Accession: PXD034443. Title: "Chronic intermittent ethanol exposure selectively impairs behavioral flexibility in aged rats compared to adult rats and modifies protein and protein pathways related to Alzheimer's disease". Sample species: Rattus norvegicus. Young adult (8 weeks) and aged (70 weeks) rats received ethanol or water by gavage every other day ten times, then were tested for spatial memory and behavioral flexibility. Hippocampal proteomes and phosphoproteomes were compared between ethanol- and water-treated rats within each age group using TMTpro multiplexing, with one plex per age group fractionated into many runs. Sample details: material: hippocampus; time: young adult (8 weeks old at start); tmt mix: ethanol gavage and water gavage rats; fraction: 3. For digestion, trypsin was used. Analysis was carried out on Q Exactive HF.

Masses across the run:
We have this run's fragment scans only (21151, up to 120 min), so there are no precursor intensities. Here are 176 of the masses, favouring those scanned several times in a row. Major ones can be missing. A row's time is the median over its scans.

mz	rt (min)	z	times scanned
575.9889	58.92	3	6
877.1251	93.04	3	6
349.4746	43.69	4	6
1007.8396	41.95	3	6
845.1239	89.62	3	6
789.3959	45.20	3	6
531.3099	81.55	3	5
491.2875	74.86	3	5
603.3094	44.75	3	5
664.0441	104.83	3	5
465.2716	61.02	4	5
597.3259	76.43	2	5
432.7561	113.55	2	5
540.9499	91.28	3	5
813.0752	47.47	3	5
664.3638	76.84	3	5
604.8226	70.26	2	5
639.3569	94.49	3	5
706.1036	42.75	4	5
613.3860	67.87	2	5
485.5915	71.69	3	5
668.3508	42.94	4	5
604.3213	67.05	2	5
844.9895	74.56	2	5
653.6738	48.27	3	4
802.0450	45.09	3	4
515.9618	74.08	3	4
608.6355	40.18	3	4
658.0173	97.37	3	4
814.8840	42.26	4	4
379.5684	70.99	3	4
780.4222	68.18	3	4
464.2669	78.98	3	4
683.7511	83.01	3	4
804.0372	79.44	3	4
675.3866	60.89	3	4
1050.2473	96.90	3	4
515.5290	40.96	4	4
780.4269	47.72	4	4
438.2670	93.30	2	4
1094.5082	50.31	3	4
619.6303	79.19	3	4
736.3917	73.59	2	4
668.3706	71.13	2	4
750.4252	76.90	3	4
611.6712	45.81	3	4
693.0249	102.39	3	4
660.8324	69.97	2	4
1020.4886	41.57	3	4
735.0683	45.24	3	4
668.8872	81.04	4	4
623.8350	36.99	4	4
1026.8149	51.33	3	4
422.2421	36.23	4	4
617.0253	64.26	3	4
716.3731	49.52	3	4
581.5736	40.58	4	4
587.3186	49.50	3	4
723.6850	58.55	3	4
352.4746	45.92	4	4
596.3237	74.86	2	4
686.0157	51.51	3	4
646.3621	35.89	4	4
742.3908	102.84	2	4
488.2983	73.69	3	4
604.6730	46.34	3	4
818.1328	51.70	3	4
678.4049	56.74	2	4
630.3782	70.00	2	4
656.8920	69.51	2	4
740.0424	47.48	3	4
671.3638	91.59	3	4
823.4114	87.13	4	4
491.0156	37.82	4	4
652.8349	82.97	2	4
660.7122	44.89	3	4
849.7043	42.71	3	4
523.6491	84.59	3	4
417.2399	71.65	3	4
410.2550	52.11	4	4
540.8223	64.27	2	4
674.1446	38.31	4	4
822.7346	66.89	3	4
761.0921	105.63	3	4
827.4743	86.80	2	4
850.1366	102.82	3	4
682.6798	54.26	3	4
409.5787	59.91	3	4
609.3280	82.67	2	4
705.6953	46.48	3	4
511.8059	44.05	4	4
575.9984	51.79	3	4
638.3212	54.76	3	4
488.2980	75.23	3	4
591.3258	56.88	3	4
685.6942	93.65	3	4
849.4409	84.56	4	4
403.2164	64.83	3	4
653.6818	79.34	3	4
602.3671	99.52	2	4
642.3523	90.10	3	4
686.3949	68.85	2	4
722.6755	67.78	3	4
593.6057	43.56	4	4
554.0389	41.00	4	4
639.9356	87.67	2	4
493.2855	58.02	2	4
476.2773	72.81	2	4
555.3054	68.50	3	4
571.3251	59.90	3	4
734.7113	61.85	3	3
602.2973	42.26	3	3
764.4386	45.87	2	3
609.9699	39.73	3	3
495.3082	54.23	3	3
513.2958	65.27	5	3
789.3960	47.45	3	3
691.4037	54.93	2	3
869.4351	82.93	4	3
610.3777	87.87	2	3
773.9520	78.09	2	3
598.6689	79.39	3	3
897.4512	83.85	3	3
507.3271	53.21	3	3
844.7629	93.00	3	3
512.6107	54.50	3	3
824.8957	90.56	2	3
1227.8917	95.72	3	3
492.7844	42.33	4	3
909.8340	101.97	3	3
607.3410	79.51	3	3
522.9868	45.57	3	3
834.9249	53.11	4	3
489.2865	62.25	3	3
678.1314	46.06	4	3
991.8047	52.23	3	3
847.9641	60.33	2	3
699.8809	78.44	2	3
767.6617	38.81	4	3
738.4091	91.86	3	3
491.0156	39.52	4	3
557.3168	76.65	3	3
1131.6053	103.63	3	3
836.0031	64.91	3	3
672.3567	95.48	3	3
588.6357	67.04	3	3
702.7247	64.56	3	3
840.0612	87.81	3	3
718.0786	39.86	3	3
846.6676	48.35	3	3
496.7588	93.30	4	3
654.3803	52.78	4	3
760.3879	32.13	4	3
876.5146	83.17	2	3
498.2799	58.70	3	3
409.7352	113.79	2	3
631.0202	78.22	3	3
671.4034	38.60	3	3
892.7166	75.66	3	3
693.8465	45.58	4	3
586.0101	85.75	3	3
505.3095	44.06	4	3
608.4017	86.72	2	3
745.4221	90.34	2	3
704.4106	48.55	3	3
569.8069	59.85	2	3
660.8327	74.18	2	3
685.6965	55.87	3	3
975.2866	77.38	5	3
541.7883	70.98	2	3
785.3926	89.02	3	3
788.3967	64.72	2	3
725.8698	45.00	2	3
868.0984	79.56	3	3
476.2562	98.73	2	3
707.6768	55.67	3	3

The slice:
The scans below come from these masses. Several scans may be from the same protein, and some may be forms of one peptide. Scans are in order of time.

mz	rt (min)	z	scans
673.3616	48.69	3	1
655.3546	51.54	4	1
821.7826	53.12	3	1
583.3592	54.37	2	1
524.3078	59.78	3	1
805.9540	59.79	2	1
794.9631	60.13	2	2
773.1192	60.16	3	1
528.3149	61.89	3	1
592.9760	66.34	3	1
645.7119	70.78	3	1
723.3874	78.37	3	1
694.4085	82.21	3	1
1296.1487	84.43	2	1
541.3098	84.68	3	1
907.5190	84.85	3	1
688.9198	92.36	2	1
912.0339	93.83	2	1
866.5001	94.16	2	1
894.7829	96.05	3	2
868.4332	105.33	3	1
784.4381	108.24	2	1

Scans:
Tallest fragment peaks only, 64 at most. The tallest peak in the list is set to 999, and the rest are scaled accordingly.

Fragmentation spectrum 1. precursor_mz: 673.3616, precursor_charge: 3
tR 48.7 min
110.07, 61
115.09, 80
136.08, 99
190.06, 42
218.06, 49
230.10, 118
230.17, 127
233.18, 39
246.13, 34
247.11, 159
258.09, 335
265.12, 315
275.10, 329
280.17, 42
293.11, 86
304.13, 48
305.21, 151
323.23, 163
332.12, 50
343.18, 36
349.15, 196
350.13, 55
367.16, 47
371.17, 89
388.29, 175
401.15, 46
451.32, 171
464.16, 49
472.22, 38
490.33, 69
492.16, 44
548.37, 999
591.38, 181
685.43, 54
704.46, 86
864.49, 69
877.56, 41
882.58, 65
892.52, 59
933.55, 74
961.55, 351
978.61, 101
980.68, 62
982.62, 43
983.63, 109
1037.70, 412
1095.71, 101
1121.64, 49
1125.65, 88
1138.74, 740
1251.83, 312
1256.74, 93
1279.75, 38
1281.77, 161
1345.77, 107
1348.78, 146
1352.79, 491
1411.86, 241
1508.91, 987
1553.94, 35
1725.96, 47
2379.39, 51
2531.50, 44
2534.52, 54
Peak identities:
- 451.32: y1 +K[+304.2071]
- 548.37: y2 +P
- 980.68: y3 +K[+304.2071]
- 1037.70: y4 +G
- 1138.74: y5 +T
- 1251.83: y6 +I
- 1411.86: y7 +C[+57.0215]
- 1508.91: y8 +P
- 1725.96: y10 +GC[+57.0215]
- 293.11: b2 +EY
- 350.13: b3 +G
- 275.10: b2-H2O
- 332.12: b3-H2O
- 492.16: b4-H2O
- 265.12: a2
- 190.06: int GC[+57.0215]-CO
- 218.06: int GC[+57.0215]
- 230.10: int C[+57.0215]P-CO
- 258.09: int C[+57.0215]P
- 371.17: int PC[+57.0215]I
- 472.22: int PC[+57.0215]IT
- 490.33: int GK[+304.2071]
- 591.38: int TGK[+304.2071]
- 704.46: int ITGK[+304.2071]
- 961.55: int PC[+57.0215]ITGK[+304.2071]
- 136.08: Imm-Y
- 305.21: cleaved tag
Proposed peptide: EYGC[+57.0215]PC[+57.0215]ITGK[+304.2071]PK[+304.2071] (almost certain)
From: Elongation factor G, mitochondrial (Gfm1, Q07803)

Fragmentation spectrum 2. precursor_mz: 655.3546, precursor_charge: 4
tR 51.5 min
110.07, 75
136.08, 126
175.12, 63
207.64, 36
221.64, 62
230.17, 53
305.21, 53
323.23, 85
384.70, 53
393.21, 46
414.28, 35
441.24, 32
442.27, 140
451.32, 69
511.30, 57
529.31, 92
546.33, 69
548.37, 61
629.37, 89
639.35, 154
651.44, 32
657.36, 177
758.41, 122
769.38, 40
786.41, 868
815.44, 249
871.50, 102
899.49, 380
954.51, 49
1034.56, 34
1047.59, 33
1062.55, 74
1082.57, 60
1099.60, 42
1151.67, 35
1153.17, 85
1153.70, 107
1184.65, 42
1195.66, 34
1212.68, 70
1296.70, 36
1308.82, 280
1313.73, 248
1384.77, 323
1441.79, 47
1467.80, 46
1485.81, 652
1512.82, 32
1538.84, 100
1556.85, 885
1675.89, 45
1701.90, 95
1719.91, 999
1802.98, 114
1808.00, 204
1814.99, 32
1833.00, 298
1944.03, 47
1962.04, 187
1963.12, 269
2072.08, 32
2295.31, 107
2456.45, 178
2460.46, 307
Peak identities:
- 175.12: y1 +R
- 815.44: y9
- 1099.60: y11 +QR
- 1212.68: y12 +L
- 1313.73: y13 +T
- 1384.77: y14 +A
- 1485.81: y15 +T
- 1556.85: y16 +A
- 1719.91: y17 +Y
- 1833.00: y18 +L
- 1962.04: y19 +E
- 442.27: b1 +[+304.2071]-H
- 221.64: b1^2
- 529.31: b2 +S
- 657.36: b3 +Q
- 786.41: b4 +E
- 899.49: b5 +L
- 1062.55: b6 +Y
- 954.51: y10-NH3
- 1082.57: y11-NH3
- 1195.66: y12-NH3
- 1296.70: y13-NH3
- 1467.80: y15-H2O
- 1538.84: y16-H2O
- 1701.90: y17-H2O
- 1814.99: y18-H2O
- 1944.03: y19-H2O
- 2072.08: y20-H2O
- 511.30: b2-H2O
- 639.35: b3-H2O
- 769.38: b4-NH3
- 384.70: b4-H2O^2
- 441.24: b5-H2O^2
- 414.28: a1
- 629.37: a3
- 758.41: a4
- 871.50: a5
- 1034.56: a6
- 110.07: Imm-H
- 136.08: Imm-Y
- 305.21: cleaved tag
Proposed peptide: [+304.2071]-HSQELYATATLQRPGSLAAGSR (almost certain)
From: Catenin delta 2 (Ctnnd2, F1M787)

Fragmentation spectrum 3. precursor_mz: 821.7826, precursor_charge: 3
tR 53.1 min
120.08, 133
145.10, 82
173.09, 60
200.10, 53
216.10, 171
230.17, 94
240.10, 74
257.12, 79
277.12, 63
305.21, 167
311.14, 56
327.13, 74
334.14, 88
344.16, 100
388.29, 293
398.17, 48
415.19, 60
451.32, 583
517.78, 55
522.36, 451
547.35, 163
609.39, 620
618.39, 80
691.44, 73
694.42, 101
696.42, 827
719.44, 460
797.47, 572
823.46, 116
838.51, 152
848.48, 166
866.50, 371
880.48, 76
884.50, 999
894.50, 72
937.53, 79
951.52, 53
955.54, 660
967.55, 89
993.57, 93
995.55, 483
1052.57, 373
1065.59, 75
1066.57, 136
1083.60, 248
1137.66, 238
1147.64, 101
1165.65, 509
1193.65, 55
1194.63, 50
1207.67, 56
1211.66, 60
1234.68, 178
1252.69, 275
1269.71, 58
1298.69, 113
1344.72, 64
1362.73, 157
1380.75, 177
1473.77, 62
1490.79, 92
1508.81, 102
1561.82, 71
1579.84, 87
Peak identities:
- 451.32: y1 +K[+304.2071]
- 522.36: y2 +A
- 609.39: y3 +S
- 696.42: y4 +S
- 797.47: y5 +T
- 884.50: y6 +S
- 955.54: y7 +A
- 1083.60: y8 +Q
- 1211.66: y9 +Q
- 1298.69: y10 +S
- 173.09: b2 +TA
- 719.44: b4 +NK[+304.2071]
- 866.50: b5 +F
- 995.55: b6 +E
- 1052.57: b7 +G
- 1165.65: b8 +L
- 1252.69: b9 +S
- 1380.75: b10 +Q
- 1508.81: b11 +Q
- 1579.84: b12 +A
- 937.53: y7-H2O
- 1065.59: y8-H2O
- 1066.57: y8-NH3
- 1193.65: y9-H2O
- 1194.63: y9-NH3
- 517.78: b7-H2O^2
- 1147.64: b8-H2O
- 1234.68: b9-H2O
- 1362.73: b10-H2O
- 1490.79: b11-H2O
- 1561.82: b12-H2O
- 145.10: a2
- 691.44: a4
- 838.51: a5
- 967.55: a6
- 1137.66: a8
- 200.10: int QA
- 216.10: int SQ
- 257.12: int QQ
- 277.12: int FE
- 334.14: int FEG
- 344.16: int SQQ
- 415.19: int SQQA
- 547.35: int NK[+304.2071]
- 618.39: int ANK[+304.2071]
- 694.42: int NK[+304.2071]F
- 823.46: int NK[+304.2071]FE
- 120.08: Imm-F
- 305.21: cleaved tag
Proposed peptide: TANK[+304.2071]FEGLSQQASTSSAK[+304.2071] (almost certain)
From: Arf-GAP with SH3 domain, ANK repeat and PH domain-containing protein 1 (Asap1, Q1AAU6)

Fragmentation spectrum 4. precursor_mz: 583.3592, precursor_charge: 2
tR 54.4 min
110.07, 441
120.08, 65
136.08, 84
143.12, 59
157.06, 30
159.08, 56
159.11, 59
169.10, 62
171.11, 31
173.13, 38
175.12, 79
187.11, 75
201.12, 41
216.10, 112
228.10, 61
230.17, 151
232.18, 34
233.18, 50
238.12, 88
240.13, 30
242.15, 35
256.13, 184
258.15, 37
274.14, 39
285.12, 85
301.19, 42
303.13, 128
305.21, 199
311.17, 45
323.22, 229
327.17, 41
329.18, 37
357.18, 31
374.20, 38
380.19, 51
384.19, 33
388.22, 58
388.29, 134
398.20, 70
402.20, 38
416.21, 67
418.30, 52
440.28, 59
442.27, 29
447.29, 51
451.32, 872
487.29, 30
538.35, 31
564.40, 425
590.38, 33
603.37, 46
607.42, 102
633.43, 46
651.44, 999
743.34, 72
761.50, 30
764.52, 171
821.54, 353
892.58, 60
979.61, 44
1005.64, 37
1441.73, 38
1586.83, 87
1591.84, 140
Peak identities:
- 451.32: y1 +K[+304.2071]
- 564.40: y2 +L
- 651.44: y3 +S
- 764.52: y4 +L
- 821.54: y5 +G
- 892.58: y6 +A
- 979.61: y7 +S
- 187.11: b2 +VS
- 274.14: b3 +S
- 402.20: b5 +AG
- 633.43: y3-H2O
- 169.10: b2-H2O
- 256.13: b3-H2O
- 327.17: b4-H2O
- 384.19: b5-H2O
- 159.11: a2
- 374.20: a5
- 143.12: int GL-CO
- 159.08: int SA
- 171.11: int GL
- 173.13: int LS-CO
- 201.12: int LS
- 216.10: int SAG
- 240.13: int GLS-H2O
- 242.15: int AGL
- 258.15: int GLS
- 303.13: int SSAG
- 329.18: int SAGL
- 305.21: cleaved tag
Proposed peptide: VSSAGLSLK[+304.2071] (almost certain)
From: Alpha-internexin (Ina, P23565)

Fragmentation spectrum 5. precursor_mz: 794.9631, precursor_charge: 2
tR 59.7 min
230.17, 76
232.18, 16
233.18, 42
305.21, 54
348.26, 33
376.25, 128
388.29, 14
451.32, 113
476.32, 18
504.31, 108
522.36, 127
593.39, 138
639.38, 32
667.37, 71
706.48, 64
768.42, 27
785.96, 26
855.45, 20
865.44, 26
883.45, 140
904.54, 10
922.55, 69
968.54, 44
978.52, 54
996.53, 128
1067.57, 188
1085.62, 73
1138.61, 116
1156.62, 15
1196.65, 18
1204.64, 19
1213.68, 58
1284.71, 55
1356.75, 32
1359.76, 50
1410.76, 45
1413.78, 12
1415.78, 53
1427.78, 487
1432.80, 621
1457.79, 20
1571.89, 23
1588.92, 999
Peak identities:
- 451.32: y1 +K[+304.2071]
- 522.36: y2 +A
- 593.39: y3 +A
- 706.48: y4 +L
- 922.55: y6 +ES
- 1085.62: y7 +Y
- 1213.68: y8 +Q
- 376.25: b1 +[+304.2071]-A
- 504.31: b2 +Q
- 667.37: b3 +Y
- 883.45: b5 +ES
- 996.53: b6 +L
- 1067.57: b7 +A
- 1138.61: b8 +A
- 904.54: y6-H2O
- 1196.65: y8-NH3
- 865.44: b5-H2O
- 978.52: b6-H2O
- 348.26: a1
- 476.32: a2
- 639.38: a3
- 855.45: a5
- 968.54: a6
- 785.96: precursor-H2O^2
- 1588.92: precursor
- 305.21: cleaved tag
Proposed peptide: [+304.2071]-AQYESLAAK[+304.2071] (almost certain)
From: Alpha-internexin (Ina, P23565)

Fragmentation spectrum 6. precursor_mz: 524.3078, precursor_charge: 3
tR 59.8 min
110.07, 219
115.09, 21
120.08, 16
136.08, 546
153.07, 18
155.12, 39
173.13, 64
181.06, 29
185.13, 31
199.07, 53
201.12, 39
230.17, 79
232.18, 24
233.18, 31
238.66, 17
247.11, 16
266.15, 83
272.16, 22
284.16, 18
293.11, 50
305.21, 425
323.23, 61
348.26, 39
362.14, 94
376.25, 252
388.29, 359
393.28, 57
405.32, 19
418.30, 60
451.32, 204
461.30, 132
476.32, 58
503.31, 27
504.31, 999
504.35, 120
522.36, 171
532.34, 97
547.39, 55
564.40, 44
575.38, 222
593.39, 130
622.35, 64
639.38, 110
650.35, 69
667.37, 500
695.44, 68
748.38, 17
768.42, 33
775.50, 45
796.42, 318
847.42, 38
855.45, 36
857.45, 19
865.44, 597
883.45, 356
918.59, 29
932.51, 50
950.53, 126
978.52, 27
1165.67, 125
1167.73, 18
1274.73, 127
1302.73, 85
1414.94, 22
Relative to scan 5, this peptide measures about 18.01 Da lighter. Recurring here: scan 5's b1, b2, b3, y1, y2 and y3. Moved by the same mass: scan 5's b5 to 865.44, b6 to 978.52.
Peak identities:
- 451.32: y1 +K[+304.2071]
- 522.36: y2 +A
- 593.39: y3 +A
- 775.50: y5 +S[-18.0106]L
- 376.25: b1 +[+304.2071]-A
- 504.31: b2 +Q
- 667.37: b3 +Y
- 796.42: b4 +E
- 865.44: b5 +S[-18.0106]
- 978.52: b6 +L
- 504.35: y2-H2O
- 575.38: y3-H2O
- 650.35: b3-NH3
- 847.42: b5-H2O
- 348.26: a1
- 476.32: a2
- 639.38: a3
- 768.42: a4
- 950.53: a6
- 181.06: int ES[-18.0106]-H2O
- 185.13: int LA
- 199.07: int ES[-18.0106]
- 293.11: int YE
- 362.14: int YES[-18.0106]
- 136.08: Imm-Y
- 305.21: cleaved tag
Proposed peptide: [+304.2071]-AQYES[-18.0106]LAAK[+304.2071] (more likely than not)
From: Alpha-internexin (Ina, P23565), if the peptide is right

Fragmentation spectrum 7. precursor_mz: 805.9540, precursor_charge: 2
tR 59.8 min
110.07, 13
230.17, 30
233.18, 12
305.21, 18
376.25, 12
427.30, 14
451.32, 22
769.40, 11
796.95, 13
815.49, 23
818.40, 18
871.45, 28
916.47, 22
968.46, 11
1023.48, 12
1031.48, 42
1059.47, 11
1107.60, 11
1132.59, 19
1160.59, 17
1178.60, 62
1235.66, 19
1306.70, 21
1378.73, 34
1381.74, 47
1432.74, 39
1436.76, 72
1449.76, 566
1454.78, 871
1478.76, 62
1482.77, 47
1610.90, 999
Peak identities:
- 451.32: y1 +K[+304.2071]
- 1107.60: y7
- 1235.66: y8 +Q
- 376.25: b1 +[+304.2071]-A
- 818.40: b4 +QYE[+21.9819]
- 1160.59: b8
- 1132.59: a8
- 796.95: precursor-H2O^2
- 1610.90: precursor
- 305.21: cleaved tag
Proposed peptide: [+304.2071]-AQYESLAAK[+304.2071] and a sodium ion in place of a proton (+21.982 Da), position not fixed by the fragments (about even)
From: Alpha-internexin (Ina, P23565), if the peptide is right

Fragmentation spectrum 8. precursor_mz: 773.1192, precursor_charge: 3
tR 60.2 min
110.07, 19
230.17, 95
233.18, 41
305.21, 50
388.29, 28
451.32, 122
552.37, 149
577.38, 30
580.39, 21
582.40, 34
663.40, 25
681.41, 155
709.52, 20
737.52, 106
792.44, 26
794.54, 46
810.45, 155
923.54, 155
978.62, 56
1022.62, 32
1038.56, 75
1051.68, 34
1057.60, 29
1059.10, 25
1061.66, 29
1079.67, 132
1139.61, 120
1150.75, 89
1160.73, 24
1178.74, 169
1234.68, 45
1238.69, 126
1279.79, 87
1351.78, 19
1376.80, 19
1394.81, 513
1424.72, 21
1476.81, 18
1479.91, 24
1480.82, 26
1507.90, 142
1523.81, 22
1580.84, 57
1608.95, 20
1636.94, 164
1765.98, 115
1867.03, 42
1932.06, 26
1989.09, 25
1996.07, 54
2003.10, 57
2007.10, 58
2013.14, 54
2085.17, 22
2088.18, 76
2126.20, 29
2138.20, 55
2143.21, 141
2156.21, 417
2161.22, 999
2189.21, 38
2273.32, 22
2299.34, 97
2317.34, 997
Peak identities:
- 451.32: y1 +K[+304.2071]
- 552.37: y2 +T
- 681.41: y3 +E
- 810.45: y4 +E
- 923.54: y5 +L
- 1038.56: y6 +D
- 1139.61: y7 +T
- 1238.69: y8 +V
- 1523.81: y11 +PST
- 1580.84: y12 +G
- 737.52: b1 +[+304.2071]-K[+304.2071]
- 794.54: b2 +G
- 978.62: b4 +PS
- 1079.67: b5 +T
- 1178.74: b6 +V
- 1279.79: b7 +T
- 1394.81: b8 +D
- 1507.90: b9 +L
- 1636.94: b10 +E
- 1765.98: b11 +E
- 1867.03: b12 +T
- 663.40: y3-H2O
- 792.44: y4-H2O
- 1061.66: b5-H2O
- 1160.73: b6-H2O
- 1376.80: b8-H2O
- 709.52: a1
- 1051.68: a5
- 1150.75: a6
- 1479.91: a9
- 1608.95: a10
- 2317.34: precursor
- 305.21: cleaved tag
Proposed peptide: [+304.2071]-K[+304.2071]GPSTVTDLEETK[+304.2071] (almost certain)
From: AP-2 complex subunit alpha-2 (Ap2a2, P18484)

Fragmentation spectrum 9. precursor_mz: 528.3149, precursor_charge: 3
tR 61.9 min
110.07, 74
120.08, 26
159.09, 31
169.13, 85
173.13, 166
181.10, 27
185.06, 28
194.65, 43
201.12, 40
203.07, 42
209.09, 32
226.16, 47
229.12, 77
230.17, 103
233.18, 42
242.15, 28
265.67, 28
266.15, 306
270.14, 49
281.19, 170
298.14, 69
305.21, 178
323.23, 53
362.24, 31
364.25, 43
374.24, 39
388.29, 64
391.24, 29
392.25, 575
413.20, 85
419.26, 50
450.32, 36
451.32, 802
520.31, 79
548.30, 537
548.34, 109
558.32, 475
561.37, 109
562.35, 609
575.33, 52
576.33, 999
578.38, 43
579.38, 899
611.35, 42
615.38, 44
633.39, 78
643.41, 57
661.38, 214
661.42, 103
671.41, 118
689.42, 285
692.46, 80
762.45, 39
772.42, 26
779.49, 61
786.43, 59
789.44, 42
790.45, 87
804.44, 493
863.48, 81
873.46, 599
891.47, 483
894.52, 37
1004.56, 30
Peak identities:
- 451.32: y1 +K[+304.2071]
- 226.16: y1^2
- 579.38: y2 +Q
- 692.46: y3 +I
- 779.49: y4 +S
- 894.52: y5 +D
- 392.25: b1 +[+304.2071]-S
- 576.33: b3 +PS
- 689.42: b4 +I
- 804.44: b5 +D
- 891.47: b6 +S
- 1004.56: b7 +I
- 561.37: y2-H2O
- 562.35: y2-NH3
- 558.32: b3-H2O
- 671.41: b4-H2O
- 786.43: b5-H2O
- 873.46: b6-H2O
- 364.25: a1
- 548.34: a3
- 661.42: a4
- 863.48: a6
- 173.13: int SI-CO
- 185.06: int DS-H2O
- 201.12: int SI
- 203.07: int DS
- 229.12: int ID
- 242.15: int IQ
- 413.20: int PSID
- 305.21: cleaved tag
Proposed peptide: [+304.2071]-SPSIDSIQK[+304.2071] (almost certain)
From: Catenin delta 2 (Ctnnd2, F1M787)

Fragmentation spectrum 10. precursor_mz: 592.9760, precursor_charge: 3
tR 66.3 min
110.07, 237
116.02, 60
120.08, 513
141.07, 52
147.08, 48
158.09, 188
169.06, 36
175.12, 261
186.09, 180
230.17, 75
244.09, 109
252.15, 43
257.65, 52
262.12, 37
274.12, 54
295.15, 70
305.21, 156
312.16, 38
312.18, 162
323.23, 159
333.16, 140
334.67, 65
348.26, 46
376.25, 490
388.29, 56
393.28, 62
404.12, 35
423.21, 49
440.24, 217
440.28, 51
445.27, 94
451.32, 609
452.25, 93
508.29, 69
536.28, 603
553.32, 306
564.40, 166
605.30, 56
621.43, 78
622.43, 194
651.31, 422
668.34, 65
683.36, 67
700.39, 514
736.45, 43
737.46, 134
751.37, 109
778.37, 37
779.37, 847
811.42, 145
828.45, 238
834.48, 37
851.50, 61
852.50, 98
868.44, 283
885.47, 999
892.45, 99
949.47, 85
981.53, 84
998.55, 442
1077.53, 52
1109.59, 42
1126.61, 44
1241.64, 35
Peak identities:
- 175.12: y1 +R
- 312.18: y2 +H
- 440.24: y3 +Q
- 553.32: y4 +L
- 700.39: y5 +F
- 828.45: y6 +Q
- 885.47: y7 +G
- 998.55: y8 +L
- 1126.61: y9 +Q
- 1241.64: y10 +N[+0.9840]
- 376.25: b1 +[+304.2071]-A
- 536.28: b2 +C[+57.0215]
- 651.31: b3 +N[+0.9840]
- 779.37: b4 +Q
- 892.45: b5 +L
- 949.47: b6 +G
- 1077.53: b7 +Q
- 158.09: y1-NH3
- 295.15: y2-NH3
- 423.21: y3-NH3
- 683.36: y5-NH3
- 811.42: y6-NH3
- 868.44: y7-NH3
- 981.53: y8-NH3
- 1109.59: y9-NH3
- 348.26: a1
- 508.29: a2
- 751.37: a4
- 186.09: int GQ
- 244.09: int N[+0.9840]Q
- 333.16: int GQF
- 404.12: int C[+57.0215]N[+0.9840]Q
- 110.07: Imm-H
- 120.08: Imm-F
- 305.21: cleaved tag
Proposed peptide: [+304.2071]-AC[+57.0215]N[+0.9840]QLGQFLQHR (almost certain)
From: AP-2 complex subunit alpha-2 (Ap2a2, P18484)

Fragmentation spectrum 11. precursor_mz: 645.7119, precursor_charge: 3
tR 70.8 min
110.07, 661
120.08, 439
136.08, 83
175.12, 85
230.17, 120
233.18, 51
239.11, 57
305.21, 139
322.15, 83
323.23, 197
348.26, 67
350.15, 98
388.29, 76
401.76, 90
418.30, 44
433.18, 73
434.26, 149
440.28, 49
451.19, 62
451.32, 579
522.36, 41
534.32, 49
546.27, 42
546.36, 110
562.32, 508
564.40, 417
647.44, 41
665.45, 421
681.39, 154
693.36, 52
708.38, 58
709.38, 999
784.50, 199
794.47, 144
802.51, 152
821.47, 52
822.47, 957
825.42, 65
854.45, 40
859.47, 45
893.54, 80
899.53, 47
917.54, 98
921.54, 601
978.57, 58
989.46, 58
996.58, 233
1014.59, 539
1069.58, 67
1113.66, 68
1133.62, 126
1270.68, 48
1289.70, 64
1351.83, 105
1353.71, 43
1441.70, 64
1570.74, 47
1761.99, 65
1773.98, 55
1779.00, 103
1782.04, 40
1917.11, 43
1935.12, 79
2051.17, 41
Peak identities:
- 451.32: y1 +K[+304.2071]
- 564.40: y2 +I
- 665.45: y3 +T
- 802.51: y4 +H
- 401.76: y4^2
- 917.54: y5 +D
- 1014.59: y6 +P
- 1113.66: y7 +V
- 434.26: b1 +[+304.2071]-E
- 562.32: b2 +Q
- 709.38: b3 +F
- 822.47: b4 +L
- 921.54: b5 +V
- 1133.62: b7 +PD
- 1270.68: b8 +H
- 647.44: y3-H2O
- 784.50: y4-H2O
- 899.53: y5-H2O
- 996.58: y6-H2O
- 1353.71: b9-H2O
- 534.32: a2
- 681.39: a3
- 794.47: a4
- 893.54: a5
- 1935.12: precursor
- 239.11: int HT
- 350.15: int PDH
- 451.19: int PDHT
- 110.07: Imm-H
- 120.08: Imm-F
- 305.21: cleaved tag
Proposed peptide: [+304.2071]-EQFLVPDHTIK[+304.2071] (almost certain)
From: GID complex subunit 4 (Gid4, A0A8I6AAM6)

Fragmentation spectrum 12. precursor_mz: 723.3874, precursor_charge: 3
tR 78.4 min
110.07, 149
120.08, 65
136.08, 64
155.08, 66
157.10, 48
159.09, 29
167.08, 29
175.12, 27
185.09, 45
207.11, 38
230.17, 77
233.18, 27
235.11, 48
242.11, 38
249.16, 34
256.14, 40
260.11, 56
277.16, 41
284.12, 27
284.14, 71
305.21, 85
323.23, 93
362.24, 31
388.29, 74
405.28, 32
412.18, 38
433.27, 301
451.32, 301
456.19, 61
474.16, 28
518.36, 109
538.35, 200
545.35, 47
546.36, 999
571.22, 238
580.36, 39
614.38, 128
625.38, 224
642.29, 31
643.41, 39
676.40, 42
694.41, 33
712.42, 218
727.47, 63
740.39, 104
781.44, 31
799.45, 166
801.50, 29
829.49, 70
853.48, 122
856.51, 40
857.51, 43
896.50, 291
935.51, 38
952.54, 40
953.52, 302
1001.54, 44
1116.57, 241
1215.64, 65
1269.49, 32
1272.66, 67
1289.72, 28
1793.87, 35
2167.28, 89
Peak identities:
- 451.32: y1 +K[+304.2071]
- 538.35: y2 +S
- 625.38: y3 +S
- 712.42: y4 +S
- 799.45: y5 +S
- 896.50: y6 +P
- 953.52: y7 +G
- 362.24: b1 +[+304.2071]-G
- 433.27: b2 +A
- 546.36: b3 +I
- 643.41: b4 +P
- 829.49: b5 +W
- 1001.54: b7 +GN[+0.9840]
- 1116.57: b8 +D
- 1215.64: b9 +V
- 1272.66: b10 +G
- 694.41: y4-H2O
- 781.44: y5-H2O
- 935.51: y7-H2O
- 405.28: a2
- 518.36: a3
- 801.50: a5
- 155.08: int GP
- 157.10: int VG
- 167.08: int PS-H2O
- 185.09: int PS
- 242.11: int GPS
- 256.14: int PW-CO
- 284.14: int PW
- 456.19: int PWGN[+0.9840]
- 474.16: int WGN[+0.9840]D
- 571.22: int PWGN[+0.9840]D
- 159.09: Imm-W
- 305.21: cleaved tag
Proposed peptide: [+304.2071]-GAIPWGN[+0.9840]DVGPSSSSK[+304.2071] (almost certain)
From: Arf-GAP with SH3 domain, ANK repeat and PH domain-containing protein 1 (Asap1, Q1AAU6)

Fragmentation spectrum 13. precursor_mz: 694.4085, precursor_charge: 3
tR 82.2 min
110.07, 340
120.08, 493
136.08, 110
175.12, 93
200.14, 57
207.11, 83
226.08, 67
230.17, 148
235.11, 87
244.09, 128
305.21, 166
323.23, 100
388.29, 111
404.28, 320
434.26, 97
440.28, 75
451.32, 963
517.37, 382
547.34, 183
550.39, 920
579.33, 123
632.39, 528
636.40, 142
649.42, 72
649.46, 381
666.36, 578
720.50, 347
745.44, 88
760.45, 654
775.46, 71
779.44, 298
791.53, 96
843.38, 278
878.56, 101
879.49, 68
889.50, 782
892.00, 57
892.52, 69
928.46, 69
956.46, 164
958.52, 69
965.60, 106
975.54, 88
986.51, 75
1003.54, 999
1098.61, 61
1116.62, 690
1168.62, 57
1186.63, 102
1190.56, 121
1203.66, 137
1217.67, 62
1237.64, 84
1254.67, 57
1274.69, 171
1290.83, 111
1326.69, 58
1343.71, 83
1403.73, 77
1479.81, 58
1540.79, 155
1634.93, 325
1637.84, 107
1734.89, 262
Peak identities:
- 451.32: y1 +K[+304.2071]
- 550.39: y2 +V
- 649.46: y3 +V
- 720.50: y4 +A
- 791.53: y5 +A
- 878.56: y6 +S
- 965.60: y7 +S
- 404.28: b1 +[+304.2071]-V
- 517.37: b2 +L
- 632.39: b3 +D
- 760.45: b4 +Q
- 889.50: b5 +E
- 1003.54: b6 +N
- 1116.62: b7 +L
- 1203.66: b8 +S
- 986.51: b6-NH3
- 1098.61: b7-H2O
- 1186.63: b8-NH3
- 1343.71: b10-H2O
- 975.54: a6
- 244.09: int DQ
- 305.21: cleaved tag
Proposed peptide: [+304.2071]-VLDQENLSSAAVVK[+304.2071] (almost certain)
From: Actin filament-associated protein 1-like 2 (Afap1l2, A0A8I5ZSJ9)

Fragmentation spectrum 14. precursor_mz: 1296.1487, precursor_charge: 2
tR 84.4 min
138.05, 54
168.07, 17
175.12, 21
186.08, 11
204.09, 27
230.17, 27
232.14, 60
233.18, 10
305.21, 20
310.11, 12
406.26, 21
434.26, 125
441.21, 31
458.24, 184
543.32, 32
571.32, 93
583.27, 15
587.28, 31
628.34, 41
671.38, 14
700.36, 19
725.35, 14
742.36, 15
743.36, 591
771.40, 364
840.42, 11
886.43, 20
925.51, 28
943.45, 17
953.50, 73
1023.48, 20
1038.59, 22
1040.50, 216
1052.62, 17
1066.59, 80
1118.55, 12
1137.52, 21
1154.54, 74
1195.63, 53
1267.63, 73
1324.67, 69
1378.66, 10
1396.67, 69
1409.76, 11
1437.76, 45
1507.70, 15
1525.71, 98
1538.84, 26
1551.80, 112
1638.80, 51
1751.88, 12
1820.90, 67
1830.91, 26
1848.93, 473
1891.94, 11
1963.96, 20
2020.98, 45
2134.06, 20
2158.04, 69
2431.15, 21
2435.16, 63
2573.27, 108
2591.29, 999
Peak identities:
- 175.12: y1 +R
- 232.14: y2 +G
- 458.24: y4 +PE
- 587.28: y5 +E
- 700.36: y6 +L
- 771.40: y7 +A
- 886.43: y8 +D
- 943.45: y9 +G
- 1040.50: y10 +P
- 1154.54: y11 +N
- 1267.63: y12 +L
- 1396.67: y13 +E
- 1525.71: y14 +E
- 1638.80: y15 +I
- 1751.88: y16 +L
- 1848.93: y17 +P
- 1963.96: y18 +D
- 2020.98: y19 +G
- 2158.04: y20 +H
- 434.26: b1 +[+304.2071]-E
- 571.32: b2 +H
- 628.34: b3 +G
- 743.36: b4 +D
- 840.42: b5 +P
- 953.50: b6 +L
- 1066.59: b7 +I
- 1195.63: b8 +E
- 1324.67: b9 +E
- 1437.76: b10 +L
- 1551.80: b11 +N
- 1820.90: b14 +PGD
- 1891.94: b15 +A
- 2134.06: b17 +LE
- 441.21: y4-NH3
- 1023.48: y10-NH3
- 1137.52: y11-NH3
- 1378.66: y13-H2O
- 1507.70: y14-H2O
- 1830.91: y17-H2O
- 725.35: b4-H2O
- 406.26: a1
- 543.32: a2
- 925.51: a6
- 1038.59: a7
- 1409.76: a10
- 2591.29: precursor
- 310.11: int HGD
- 583.27: int PGDALE
- 305.21: cleaved tag
Proposed peptide: [+304.2071]-EHGDPLIEELNPGDALEPEGR (almost certain)
From: Cartilage acidic protein 1 (Crtac1, A0A096MJG4)

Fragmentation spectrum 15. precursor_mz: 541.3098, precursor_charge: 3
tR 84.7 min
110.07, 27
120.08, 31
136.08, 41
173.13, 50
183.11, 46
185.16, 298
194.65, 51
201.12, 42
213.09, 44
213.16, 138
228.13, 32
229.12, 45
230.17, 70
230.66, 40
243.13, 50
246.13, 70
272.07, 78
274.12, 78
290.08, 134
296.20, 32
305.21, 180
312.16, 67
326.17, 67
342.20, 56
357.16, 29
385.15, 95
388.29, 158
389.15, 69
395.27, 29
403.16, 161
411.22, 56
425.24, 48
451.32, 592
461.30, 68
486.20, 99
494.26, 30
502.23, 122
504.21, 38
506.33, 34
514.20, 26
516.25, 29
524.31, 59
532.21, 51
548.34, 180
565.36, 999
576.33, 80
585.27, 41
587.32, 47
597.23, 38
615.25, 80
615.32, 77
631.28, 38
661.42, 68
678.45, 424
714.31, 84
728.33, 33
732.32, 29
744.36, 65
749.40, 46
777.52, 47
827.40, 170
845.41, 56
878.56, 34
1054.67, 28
Peak identities:
- 451.32: y1 +K[+304.2071]
- 565.36: y2 +N
- 678.45: y3 +L
- 777.52: y4 +V
- 878.56: y5 +T
- 213.16: b2 +LV
- 342.20: b3 +E
- 502.23: b4 +C[+57.0215]
- 615.32: b5 +L
- 744.36: b6 +E
- 845.41: b7 +T
- 548.34: y2-NH3
- 661.42: y3-NH3
- 827.40: b7-H2O
- 185.16: a2
- 587.32: a5
- 173.13: int TV-CO
- 183.11: int TV-H2O
- 201.12: int TV
- 228.13: int LN
- 229.12: int VE
- 243.13: int LE
- 246.13: int C[+57.0215]L-CO
- 272.07: int EC[+57.0215]-H2O
- 274.12: int C[+57.0215]L
- 290.08: int EC[+57.0215]
- 385.15: int EC[+57.0215]L-H2O
- 389.15: int VEC[+57.0215]
- 403.16: int EC[+57.0215]L
- 504.21: int C[+57.0215]LET
- 532.21: int EC[+57.0215]LE
- 305.21: cleaved tag
Proposed peptide: LVEC[+57.0215]LETVLNK[+304.2071] (almost certain)
From: a variant or close relative of AP-2 complex subunit alpha-2 (Ap2a2, P18484)

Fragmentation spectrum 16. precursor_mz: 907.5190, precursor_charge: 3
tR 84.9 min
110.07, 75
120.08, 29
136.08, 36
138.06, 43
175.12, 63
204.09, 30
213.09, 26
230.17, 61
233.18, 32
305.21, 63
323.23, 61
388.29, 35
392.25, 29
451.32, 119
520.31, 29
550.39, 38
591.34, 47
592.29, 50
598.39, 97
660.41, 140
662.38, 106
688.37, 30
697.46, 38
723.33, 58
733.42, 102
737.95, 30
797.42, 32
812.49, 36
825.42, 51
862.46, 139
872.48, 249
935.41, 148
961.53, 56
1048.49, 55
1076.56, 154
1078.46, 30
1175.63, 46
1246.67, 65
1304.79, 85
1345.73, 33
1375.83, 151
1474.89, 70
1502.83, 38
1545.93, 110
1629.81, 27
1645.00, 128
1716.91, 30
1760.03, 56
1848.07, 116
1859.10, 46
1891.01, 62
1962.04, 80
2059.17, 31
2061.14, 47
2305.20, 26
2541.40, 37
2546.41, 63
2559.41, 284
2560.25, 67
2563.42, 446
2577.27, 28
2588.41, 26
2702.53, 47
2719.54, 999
Peak identities:
- 175.12: y1 +R
- 660.41: y6
- 872.48: y8 +PD
- 1304.79: y9 +K[+304.2071]
- 1375.83: y10 +A
- 1474.89: y11 +V
- 737.95: y11^2
- 1545.93: y12 +A
- 1645.00: y13 +V
- 1760.03: y14 +D
- 1859.10: y15 +V
- 2059.17: y17 +AE
- 392.25: b1 +[+304.2071]-S
- 520.31: b2 +Q
- 591.34: b3 +A
- 662.38: b4 +A
- 733.42: b5 +A
- 862.46: b6 +E
- 961.53: b7 +V
- 1076.56: b8 +D
- 1175.63: b9 +V
- 1246.67: b10 +A
- 1345.73: b11 +V
- 2061.14: b15
- 305.21: cleaved tag
Proposed peptide: [+304.2071]-SQAAAEVDVAVAK[+304.2071]PDLTSALR (almost certain)
From: Alpha-internexin (Ina, P23565)

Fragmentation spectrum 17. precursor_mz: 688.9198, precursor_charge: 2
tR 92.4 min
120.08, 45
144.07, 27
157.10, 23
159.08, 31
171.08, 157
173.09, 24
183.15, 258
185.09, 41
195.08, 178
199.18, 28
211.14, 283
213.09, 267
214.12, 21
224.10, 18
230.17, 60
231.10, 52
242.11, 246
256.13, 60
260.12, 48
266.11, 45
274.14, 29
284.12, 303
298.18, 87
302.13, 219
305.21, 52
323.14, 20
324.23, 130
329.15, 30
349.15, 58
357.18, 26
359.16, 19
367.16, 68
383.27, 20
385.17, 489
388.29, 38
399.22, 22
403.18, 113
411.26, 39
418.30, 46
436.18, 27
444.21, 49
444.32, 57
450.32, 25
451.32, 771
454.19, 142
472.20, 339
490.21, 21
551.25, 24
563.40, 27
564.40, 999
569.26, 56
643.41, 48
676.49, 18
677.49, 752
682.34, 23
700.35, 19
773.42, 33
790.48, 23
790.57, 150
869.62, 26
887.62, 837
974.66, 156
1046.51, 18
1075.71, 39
Peak identities:
- 451.32: y1 +K[+304.2071]
- 564.40: y2 +L
- 677.49: y3 +I
- 790.57: y4 +I
- 887.62: y5 +P
- 444.32: y5^2
- 974.66: y6 +S
- 1075.71: y7 +T
- 144.07: b1 +[+42.0106]-T
- 231.10: b2 +S
- 302.13: b3 +A
- 403.18: b4 +T
- 490.21: b5 +S
- 700.35: b7 +PI
- 213.09: b2-H2O
- 284.12: b3-H2O
- 385.17: b4-H2O
- 472.20: b5-H2O
- 569.26: b6-H2O
- 682.34: b7-H2O
- 274.14: a3
- 157.10: int SP-CO
- 159.08: int SA
- 173.09: int AT
- 183.15: int PI-CO
- 185.09: int SP
- 211.14: int PI
- 242.11: int SAT-H2O
- 260.12: int SAT
- 298.18: int SPI
- 324.23: int PII
- 357.18: int ATSP
- 399.22: int TSPI
- 411.26: int SPII
- 305.21: cleaved tag
Proposed peptide: [+42.0106]-TSATSPIILK[+304.2071] (almost certain)
From: Catenin alpha-2 (Ctnna2, A0ABK0LFY4)

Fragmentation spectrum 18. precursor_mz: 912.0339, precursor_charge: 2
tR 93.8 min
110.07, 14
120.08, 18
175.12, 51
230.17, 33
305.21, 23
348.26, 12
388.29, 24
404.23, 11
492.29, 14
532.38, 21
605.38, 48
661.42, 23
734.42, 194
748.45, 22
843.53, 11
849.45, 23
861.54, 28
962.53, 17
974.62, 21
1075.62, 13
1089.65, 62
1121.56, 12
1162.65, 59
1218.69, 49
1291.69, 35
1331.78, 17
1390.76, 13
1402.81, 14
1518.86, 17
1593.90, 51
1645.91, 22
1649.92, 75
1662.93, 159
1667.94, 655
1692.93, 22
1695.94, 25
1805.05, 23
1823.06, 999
Peak identities:
- 175.12: y1 +R
- 492.29: y4 +AFV
- 605.38: y5 +L
- 734.42: y6 +E
- 849.45: y7 +D
- 962.53: y8 +L
- 1075.62: y9 +L
- 1162.65: y10 +S
- 1291.69: y11 +E
- 1390.76: y12 +V
- 532.38: b2 +K[+304.2071]V
- 661.42: b3 +E
- 748.45: b4 +S
- 861.54: b5 +L
- 974.62: b6 +L
- 1089.65: b7 +D
- 1218.69: b8 +E
- 1331.78: b9 +L
- 1402.81: b10 +A
- 404.23: y3-NH3
- 843.53: b5-H2O
- 1823.06: precursor
- 120.08: Imm-F
- 305.21: cleaved tag
Proposed peptide: K[+304.2071]VESLLDELAFVR (more likely than not) / [+304.2071]-KVESLLDELAFVR (less likely)
Too few site-determining ions to place the modification firmly.
From: Alpha-internexin (Ina, P23565)

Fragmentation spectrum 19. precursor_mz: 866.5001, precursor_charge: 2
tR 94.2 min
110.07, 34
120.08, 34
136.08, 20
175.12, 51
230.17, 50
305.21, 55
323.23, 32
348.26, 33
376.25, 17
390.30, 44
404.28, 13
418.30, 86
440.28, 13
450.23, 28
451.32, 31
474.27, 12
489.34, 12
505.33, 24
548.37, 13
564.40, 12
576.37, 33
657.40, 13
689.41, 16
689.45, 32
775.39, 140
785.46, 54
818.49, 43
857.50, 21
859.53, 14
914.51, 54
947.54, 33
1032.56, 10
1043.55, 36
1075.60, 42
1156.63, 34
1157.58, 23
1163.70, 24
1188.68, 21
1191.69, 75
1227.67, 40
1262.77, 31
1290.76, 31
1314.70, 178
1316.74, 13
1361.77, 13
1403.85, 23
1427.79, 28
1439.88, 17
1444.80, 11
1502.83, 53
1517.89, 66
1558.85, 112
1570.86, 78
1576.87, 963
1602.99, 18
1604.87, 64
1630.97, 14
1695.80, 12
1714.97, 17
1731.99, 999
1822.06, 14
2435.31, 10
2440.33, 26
Peak identities:
- 175.12: y1 +R
- 657.40: y5
- 785.46: y6 +Q
- 914.51: y7 +E
- 1043.55: y8 +E
- 1156.63: y9 +L
- 1227.67: y10 +A
- 1314.70: y11 +S
- 418.30: b1 +[+304.2071]-I
- 505.33: b2 +S
- 576.37: b3 +A
- 689.45: b4 +L
- 818.49: b5 +E
- 947.54: b6 +E
- 1075.60: b7 +Q
- 1188.68: b8 +L
- 1316.74: b9 +Q
- 1444.80: b10 +Q
- 390.30: a1
- 548.37: a3
- 857.50: precursor-H2O^2
- 1731.99: precursor
- 305.21: cleaved tag
Proposed peptide: [+304.2071]-ISALEEQLQQIR (almost certain)
From: Keratin, type I cytoskeletal 10 (KRT10, P13645, Homo sapiens) (or a close relative), a common contaminant

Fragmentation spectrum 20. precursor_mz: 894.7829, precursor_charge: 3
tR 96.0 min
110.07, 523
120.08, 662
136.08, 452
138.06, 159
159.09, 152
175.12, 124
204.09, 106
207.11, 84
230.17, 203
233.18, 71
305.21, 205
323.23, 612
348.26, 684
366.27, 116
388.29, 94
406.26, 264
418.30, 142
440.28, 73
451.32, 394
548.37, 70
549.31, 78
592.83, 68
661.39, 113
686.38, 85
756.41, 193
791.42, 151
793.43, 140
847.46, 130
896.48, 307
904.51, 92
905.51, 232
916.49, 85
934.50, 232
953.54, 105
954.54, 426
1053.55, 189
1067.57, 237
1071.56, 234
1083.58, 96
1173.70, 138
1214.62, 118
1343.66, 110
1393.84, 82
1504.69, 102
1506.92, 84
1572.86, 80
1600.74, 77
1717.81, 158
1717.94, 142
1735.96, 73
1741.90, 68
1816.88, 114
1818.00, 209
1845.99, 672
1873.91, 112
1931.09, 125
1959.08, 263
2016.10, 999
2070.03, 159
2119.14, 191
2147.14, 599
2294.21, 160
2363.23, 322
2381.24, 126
Peak identities:
- 175.12: y1 +R
- 549.31: y5
- 686.38: y6 +H
- 953.54: y9 +PVA
- 418.30: b1 +[+304.2071]-I
- 904.51: b7
- 1067.57: b8 +Y
- 110.07: Imm-H
- 120.08: Imm-F
- 136.08: Imm-Y
- 305.21: cleaved tag
Proposed peptide: [+304.2071]-IIDGGSGYLC[+57.0215]EMEPVAHFGLGR (highly likely)
From: Cartilage acidic protein 1 (Crtac1, A0A096MJG4)

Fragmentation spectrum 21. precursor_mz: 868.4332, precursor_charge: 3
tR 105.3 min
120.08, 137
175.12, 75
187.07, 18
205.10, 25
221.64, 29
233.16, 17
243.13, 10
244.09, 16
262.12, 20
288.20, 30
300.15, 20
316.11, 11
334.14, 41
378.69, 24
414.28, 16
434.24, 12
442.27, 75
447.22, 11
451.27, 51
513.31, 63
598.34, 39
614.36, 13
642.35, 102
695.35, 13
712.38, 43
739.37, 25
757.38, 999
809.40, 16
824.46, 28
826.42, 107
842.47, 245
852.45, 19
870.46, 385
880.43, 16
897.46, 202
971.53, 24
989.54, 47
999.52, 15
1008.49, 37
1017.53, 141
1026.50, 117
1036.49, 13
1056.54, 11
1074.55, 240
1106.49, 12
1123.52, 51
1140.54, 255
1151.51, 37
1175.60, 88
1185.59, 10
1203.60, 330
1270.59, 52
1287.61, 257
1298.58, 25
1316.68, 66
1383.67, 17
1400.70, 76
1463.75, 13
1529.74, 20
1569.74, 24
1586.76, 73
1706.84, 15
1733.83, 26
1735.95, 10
Peak identities:
- 175.12: y1 +R
- 288.20: y2 +I
- 451.27: y3 +Y
- 598.34: y4 +F
- 712.38: y5 +N
- 826.42: y6 +N
- 897.46: y7 +A
- 1026.50: y8 +E
- 1140.54: y9 +N
- 1287.61: y10 +F
- 1400.70: y11 +L
- 1529.74: y12 +E
- 1586.76: y13 +G
- 1733.83: y14 +F
- 442.27: b1 +[+304.2071]-H
- 221.64: b1^2
- 513.31: b2 +A
- 642.35: b3 +E
- 757.38: b4 +D
- 870.46: b5 +I
- 1017.53: b6 +F
- 1074.55: b7 +G
- 1203.60: b8 +E
- 1316.68: b9 +L
- 1463.75: b10 +F
- 1706.84: b12 +NE
- 434.24: y3-NH3
- 695.35: y5-NH3
- 809.40: y6-NH3
- 880.43: y7-NH3
- 1008.49: y8-H2O
- 1123.52: y9-NH3
- 1270.59: y10-NH3
- 1383.67: y11-NH3
- 1569.74: y13-NH3
- 739.37: b4-H2O
- 852.45: b5-H2O
- 999.52: b6-H2O
- 1056.54: b7-H2O
- 1185.59: b8-H2O
- 414.28: a1
- 614.36: a3
- 842.47: a5
- 989.54: a6
- 1175.60: a8
- 187.07: int GE
- 205.10: int FG
- 243.13: int EL
- 244.09: int NE
- 262.12: int FN
- 300.15: int GEL
- 316.11: int AED
- 334.14: int FGE
- 447.22: int IFGE
- 120.08: Imm-F
Proposed peptide: [+304.2071]-HAEDIFGELFNEANNFYIR (almost certain)
From: Wiskott-Aldrich syndrome protein family member (Wasf3, A0A8I6G8L2)

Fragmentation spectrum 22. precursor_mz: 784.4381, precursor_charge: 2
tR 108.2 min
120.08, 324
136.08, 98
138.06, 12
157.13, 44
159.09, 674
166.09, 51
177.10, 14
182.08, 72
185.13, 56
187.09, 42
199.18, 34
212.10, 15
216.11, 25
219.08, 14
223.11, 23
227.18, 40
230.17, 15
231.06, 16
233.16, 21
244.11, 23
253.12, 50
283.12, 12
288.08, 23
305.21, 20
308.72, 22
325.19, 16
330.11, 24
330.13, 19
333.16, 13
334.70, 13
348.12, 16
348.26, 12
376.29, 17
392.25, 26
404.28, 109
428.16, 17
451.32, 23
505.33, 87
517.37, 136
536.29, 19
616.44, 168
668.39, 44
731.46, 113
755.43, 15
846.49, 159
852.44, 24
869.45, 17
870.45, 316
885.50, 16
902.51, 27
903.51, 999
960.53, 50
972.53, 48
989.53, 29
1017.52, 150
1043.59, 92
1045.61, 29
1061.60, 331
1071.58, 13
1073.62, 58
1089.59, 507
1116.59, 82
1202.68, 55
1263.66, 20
Peak identities:
- 182.08: y1 +Y
- 253.12: y2 +A
- 404.28: b1 +[+304.2071]-V
- 517.37: b2 +L
- 616.44: b3 +V
- 731.46: b4 +D
- 846.49: b5 +D
- 903.51: b6 +G
- 1089.59: b7 +W
- 1202.68: b8 +I
- 885.50: b6-H2O
- 1071.58: b7-H2O
- 376.29: a1
- 1061.60: a7
- 157.13: int LA-CO
- 185.13: int LA
- 199.18: int IL-CO
- 216.11: int GW-CO
- 227.18: int IL
- 231.06: int DD
- 244.11: int GW
- 288.08: int DDG
- 330.13: int VDD
- 136.08: Imm-Y
- 159.09: Imm-W
- 305.21: cleaved tag
Proposed peptide: [+304.2071]-VLVDDGWILAY (almost certain)
From: Prolyl endopeptidase-like (Prepl, Q5HZA6)

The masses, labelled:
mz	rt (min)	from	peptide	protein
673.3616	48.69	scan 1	EYGC[+57.0215]PC[+57.0215]ITGK[+304.2071]PK[+304.2071]	Gfm1
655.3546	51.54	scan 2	[+304.2071]-HSQELYATATLQRPGSLAAGSR	Ctnnd2
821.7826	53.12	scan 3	TANK[+304.2071]FEGLSQQASTSSAK[+304.2071]	Asap1
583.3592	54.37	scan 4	VSSAGLSLK[+304.2071]	Ina
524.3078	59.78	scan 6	[+304.2071]-AQYES[-18.0106]LAAK[+304.2071] (uncertain)	Ina, if the peptide is right
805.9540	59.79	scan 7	[+304.2071]-AQYESLAAK[+304.2071] with a sodium ion in place of a proton (+21.982 Da); the site is not settled (only a guess)	Ina, if the peptide is right
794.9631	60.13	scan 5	[+304.2071]-AQYESLAAK[+304.2071]	Ina
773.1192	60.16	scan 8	[+304.2071]-K[+304.2071]GPSTVTDLEETK[+304.2071]	Ap2a2
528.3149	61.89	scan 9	[+304.2071]-SPSIDSIQK[+304.2071]	Ctnnd2
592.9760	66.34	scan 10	[+304.2071]-AC[+57.0215]N[+0.9840]QLGQFLQHR	Ap2a2
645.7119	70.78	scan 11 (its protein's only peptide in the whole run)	[+304.2071]-EQFLVPDHTIK[+304.2071]	Gid4 (rests on one peptide)
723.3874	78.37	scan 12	[+304.2071]-GAIPWGN[+0.9840]DVGPSSSSK[+304.2071]	Asap1
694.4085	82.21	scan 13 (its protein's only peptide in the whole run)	[+304.2071]-VLDQENLSSAAVVK[+304.2071]	Afap1l2 (rests on one peptide)
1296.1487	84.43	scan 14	[+304.2071]-EHGDPLIEELNPGDALEPEGR	Crtac1
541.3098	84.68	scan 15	LVEC[+57.0215]LETVLNK[+304.2071]	a variant or close relative of Ap2a2
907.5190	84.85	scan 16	[+304.2071]-SQAAAEVDVAVAK[+304.2071]PDLTSALR	Ina
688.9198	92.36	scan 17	[+42.0106]-TSATSPIILK[+304.2071]	Ctnna2
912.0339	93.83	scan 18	K[+304.2071]VESLLDELAFVR (site uncertain)	Ina
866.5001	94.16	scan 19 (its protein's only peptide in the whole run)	[+304.2071]-ISALEEQLQQIR	KRT10 of Homo sapiens (or a close relative), a contaminant (rests on one peptide)
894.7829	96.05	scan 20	[+304.2071]-IIDGGSGYLC[+57.0215]EMEPVAHFGLGR	Crtac1
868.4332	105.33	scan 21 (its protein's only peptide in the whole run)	[+304.2071]-HAEDIFGELFNEANNFYIR	Wasf3 (rests on one peptide)
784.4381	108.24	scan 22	[+304.2071]-VLVDDGWILAY	Prepl

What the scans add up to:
- Scans 2 and 9: 2 peptides of Catenin delta 2 (Ctnnd2, F1M787). These scans cover residues 372-393 and 529-537 of its 1247 residues.
- Scans 3 and 12: 2 peptides of Arf-GAP with SH3 domain, ANK repeat and PH domain-containing protein 1 (Asap1, Q1AAU6). These scans cover residues 865-898 of its 1144 residues.
- Scans 4, 5, 16 and 18: 4 peptides of Alpha-internexin (Ina, P23565). These scans cover residues 216-228, 246-266, 270-278 and 439-447 of its 505 residues. Scans 6 and 7 may belong here too.
- Scans 8, 10 and 15: 3 peptides of AP-2 complex subunit alpha-2 (Ap2a2, P18484) or of its close relatives.
- Scans 14 and 20: 2 peptides of Cartilage acidic protein 1 (Crtac1, A0A096MJG4). These scans cover residues 384-404 and 477-498 of its 652 residues.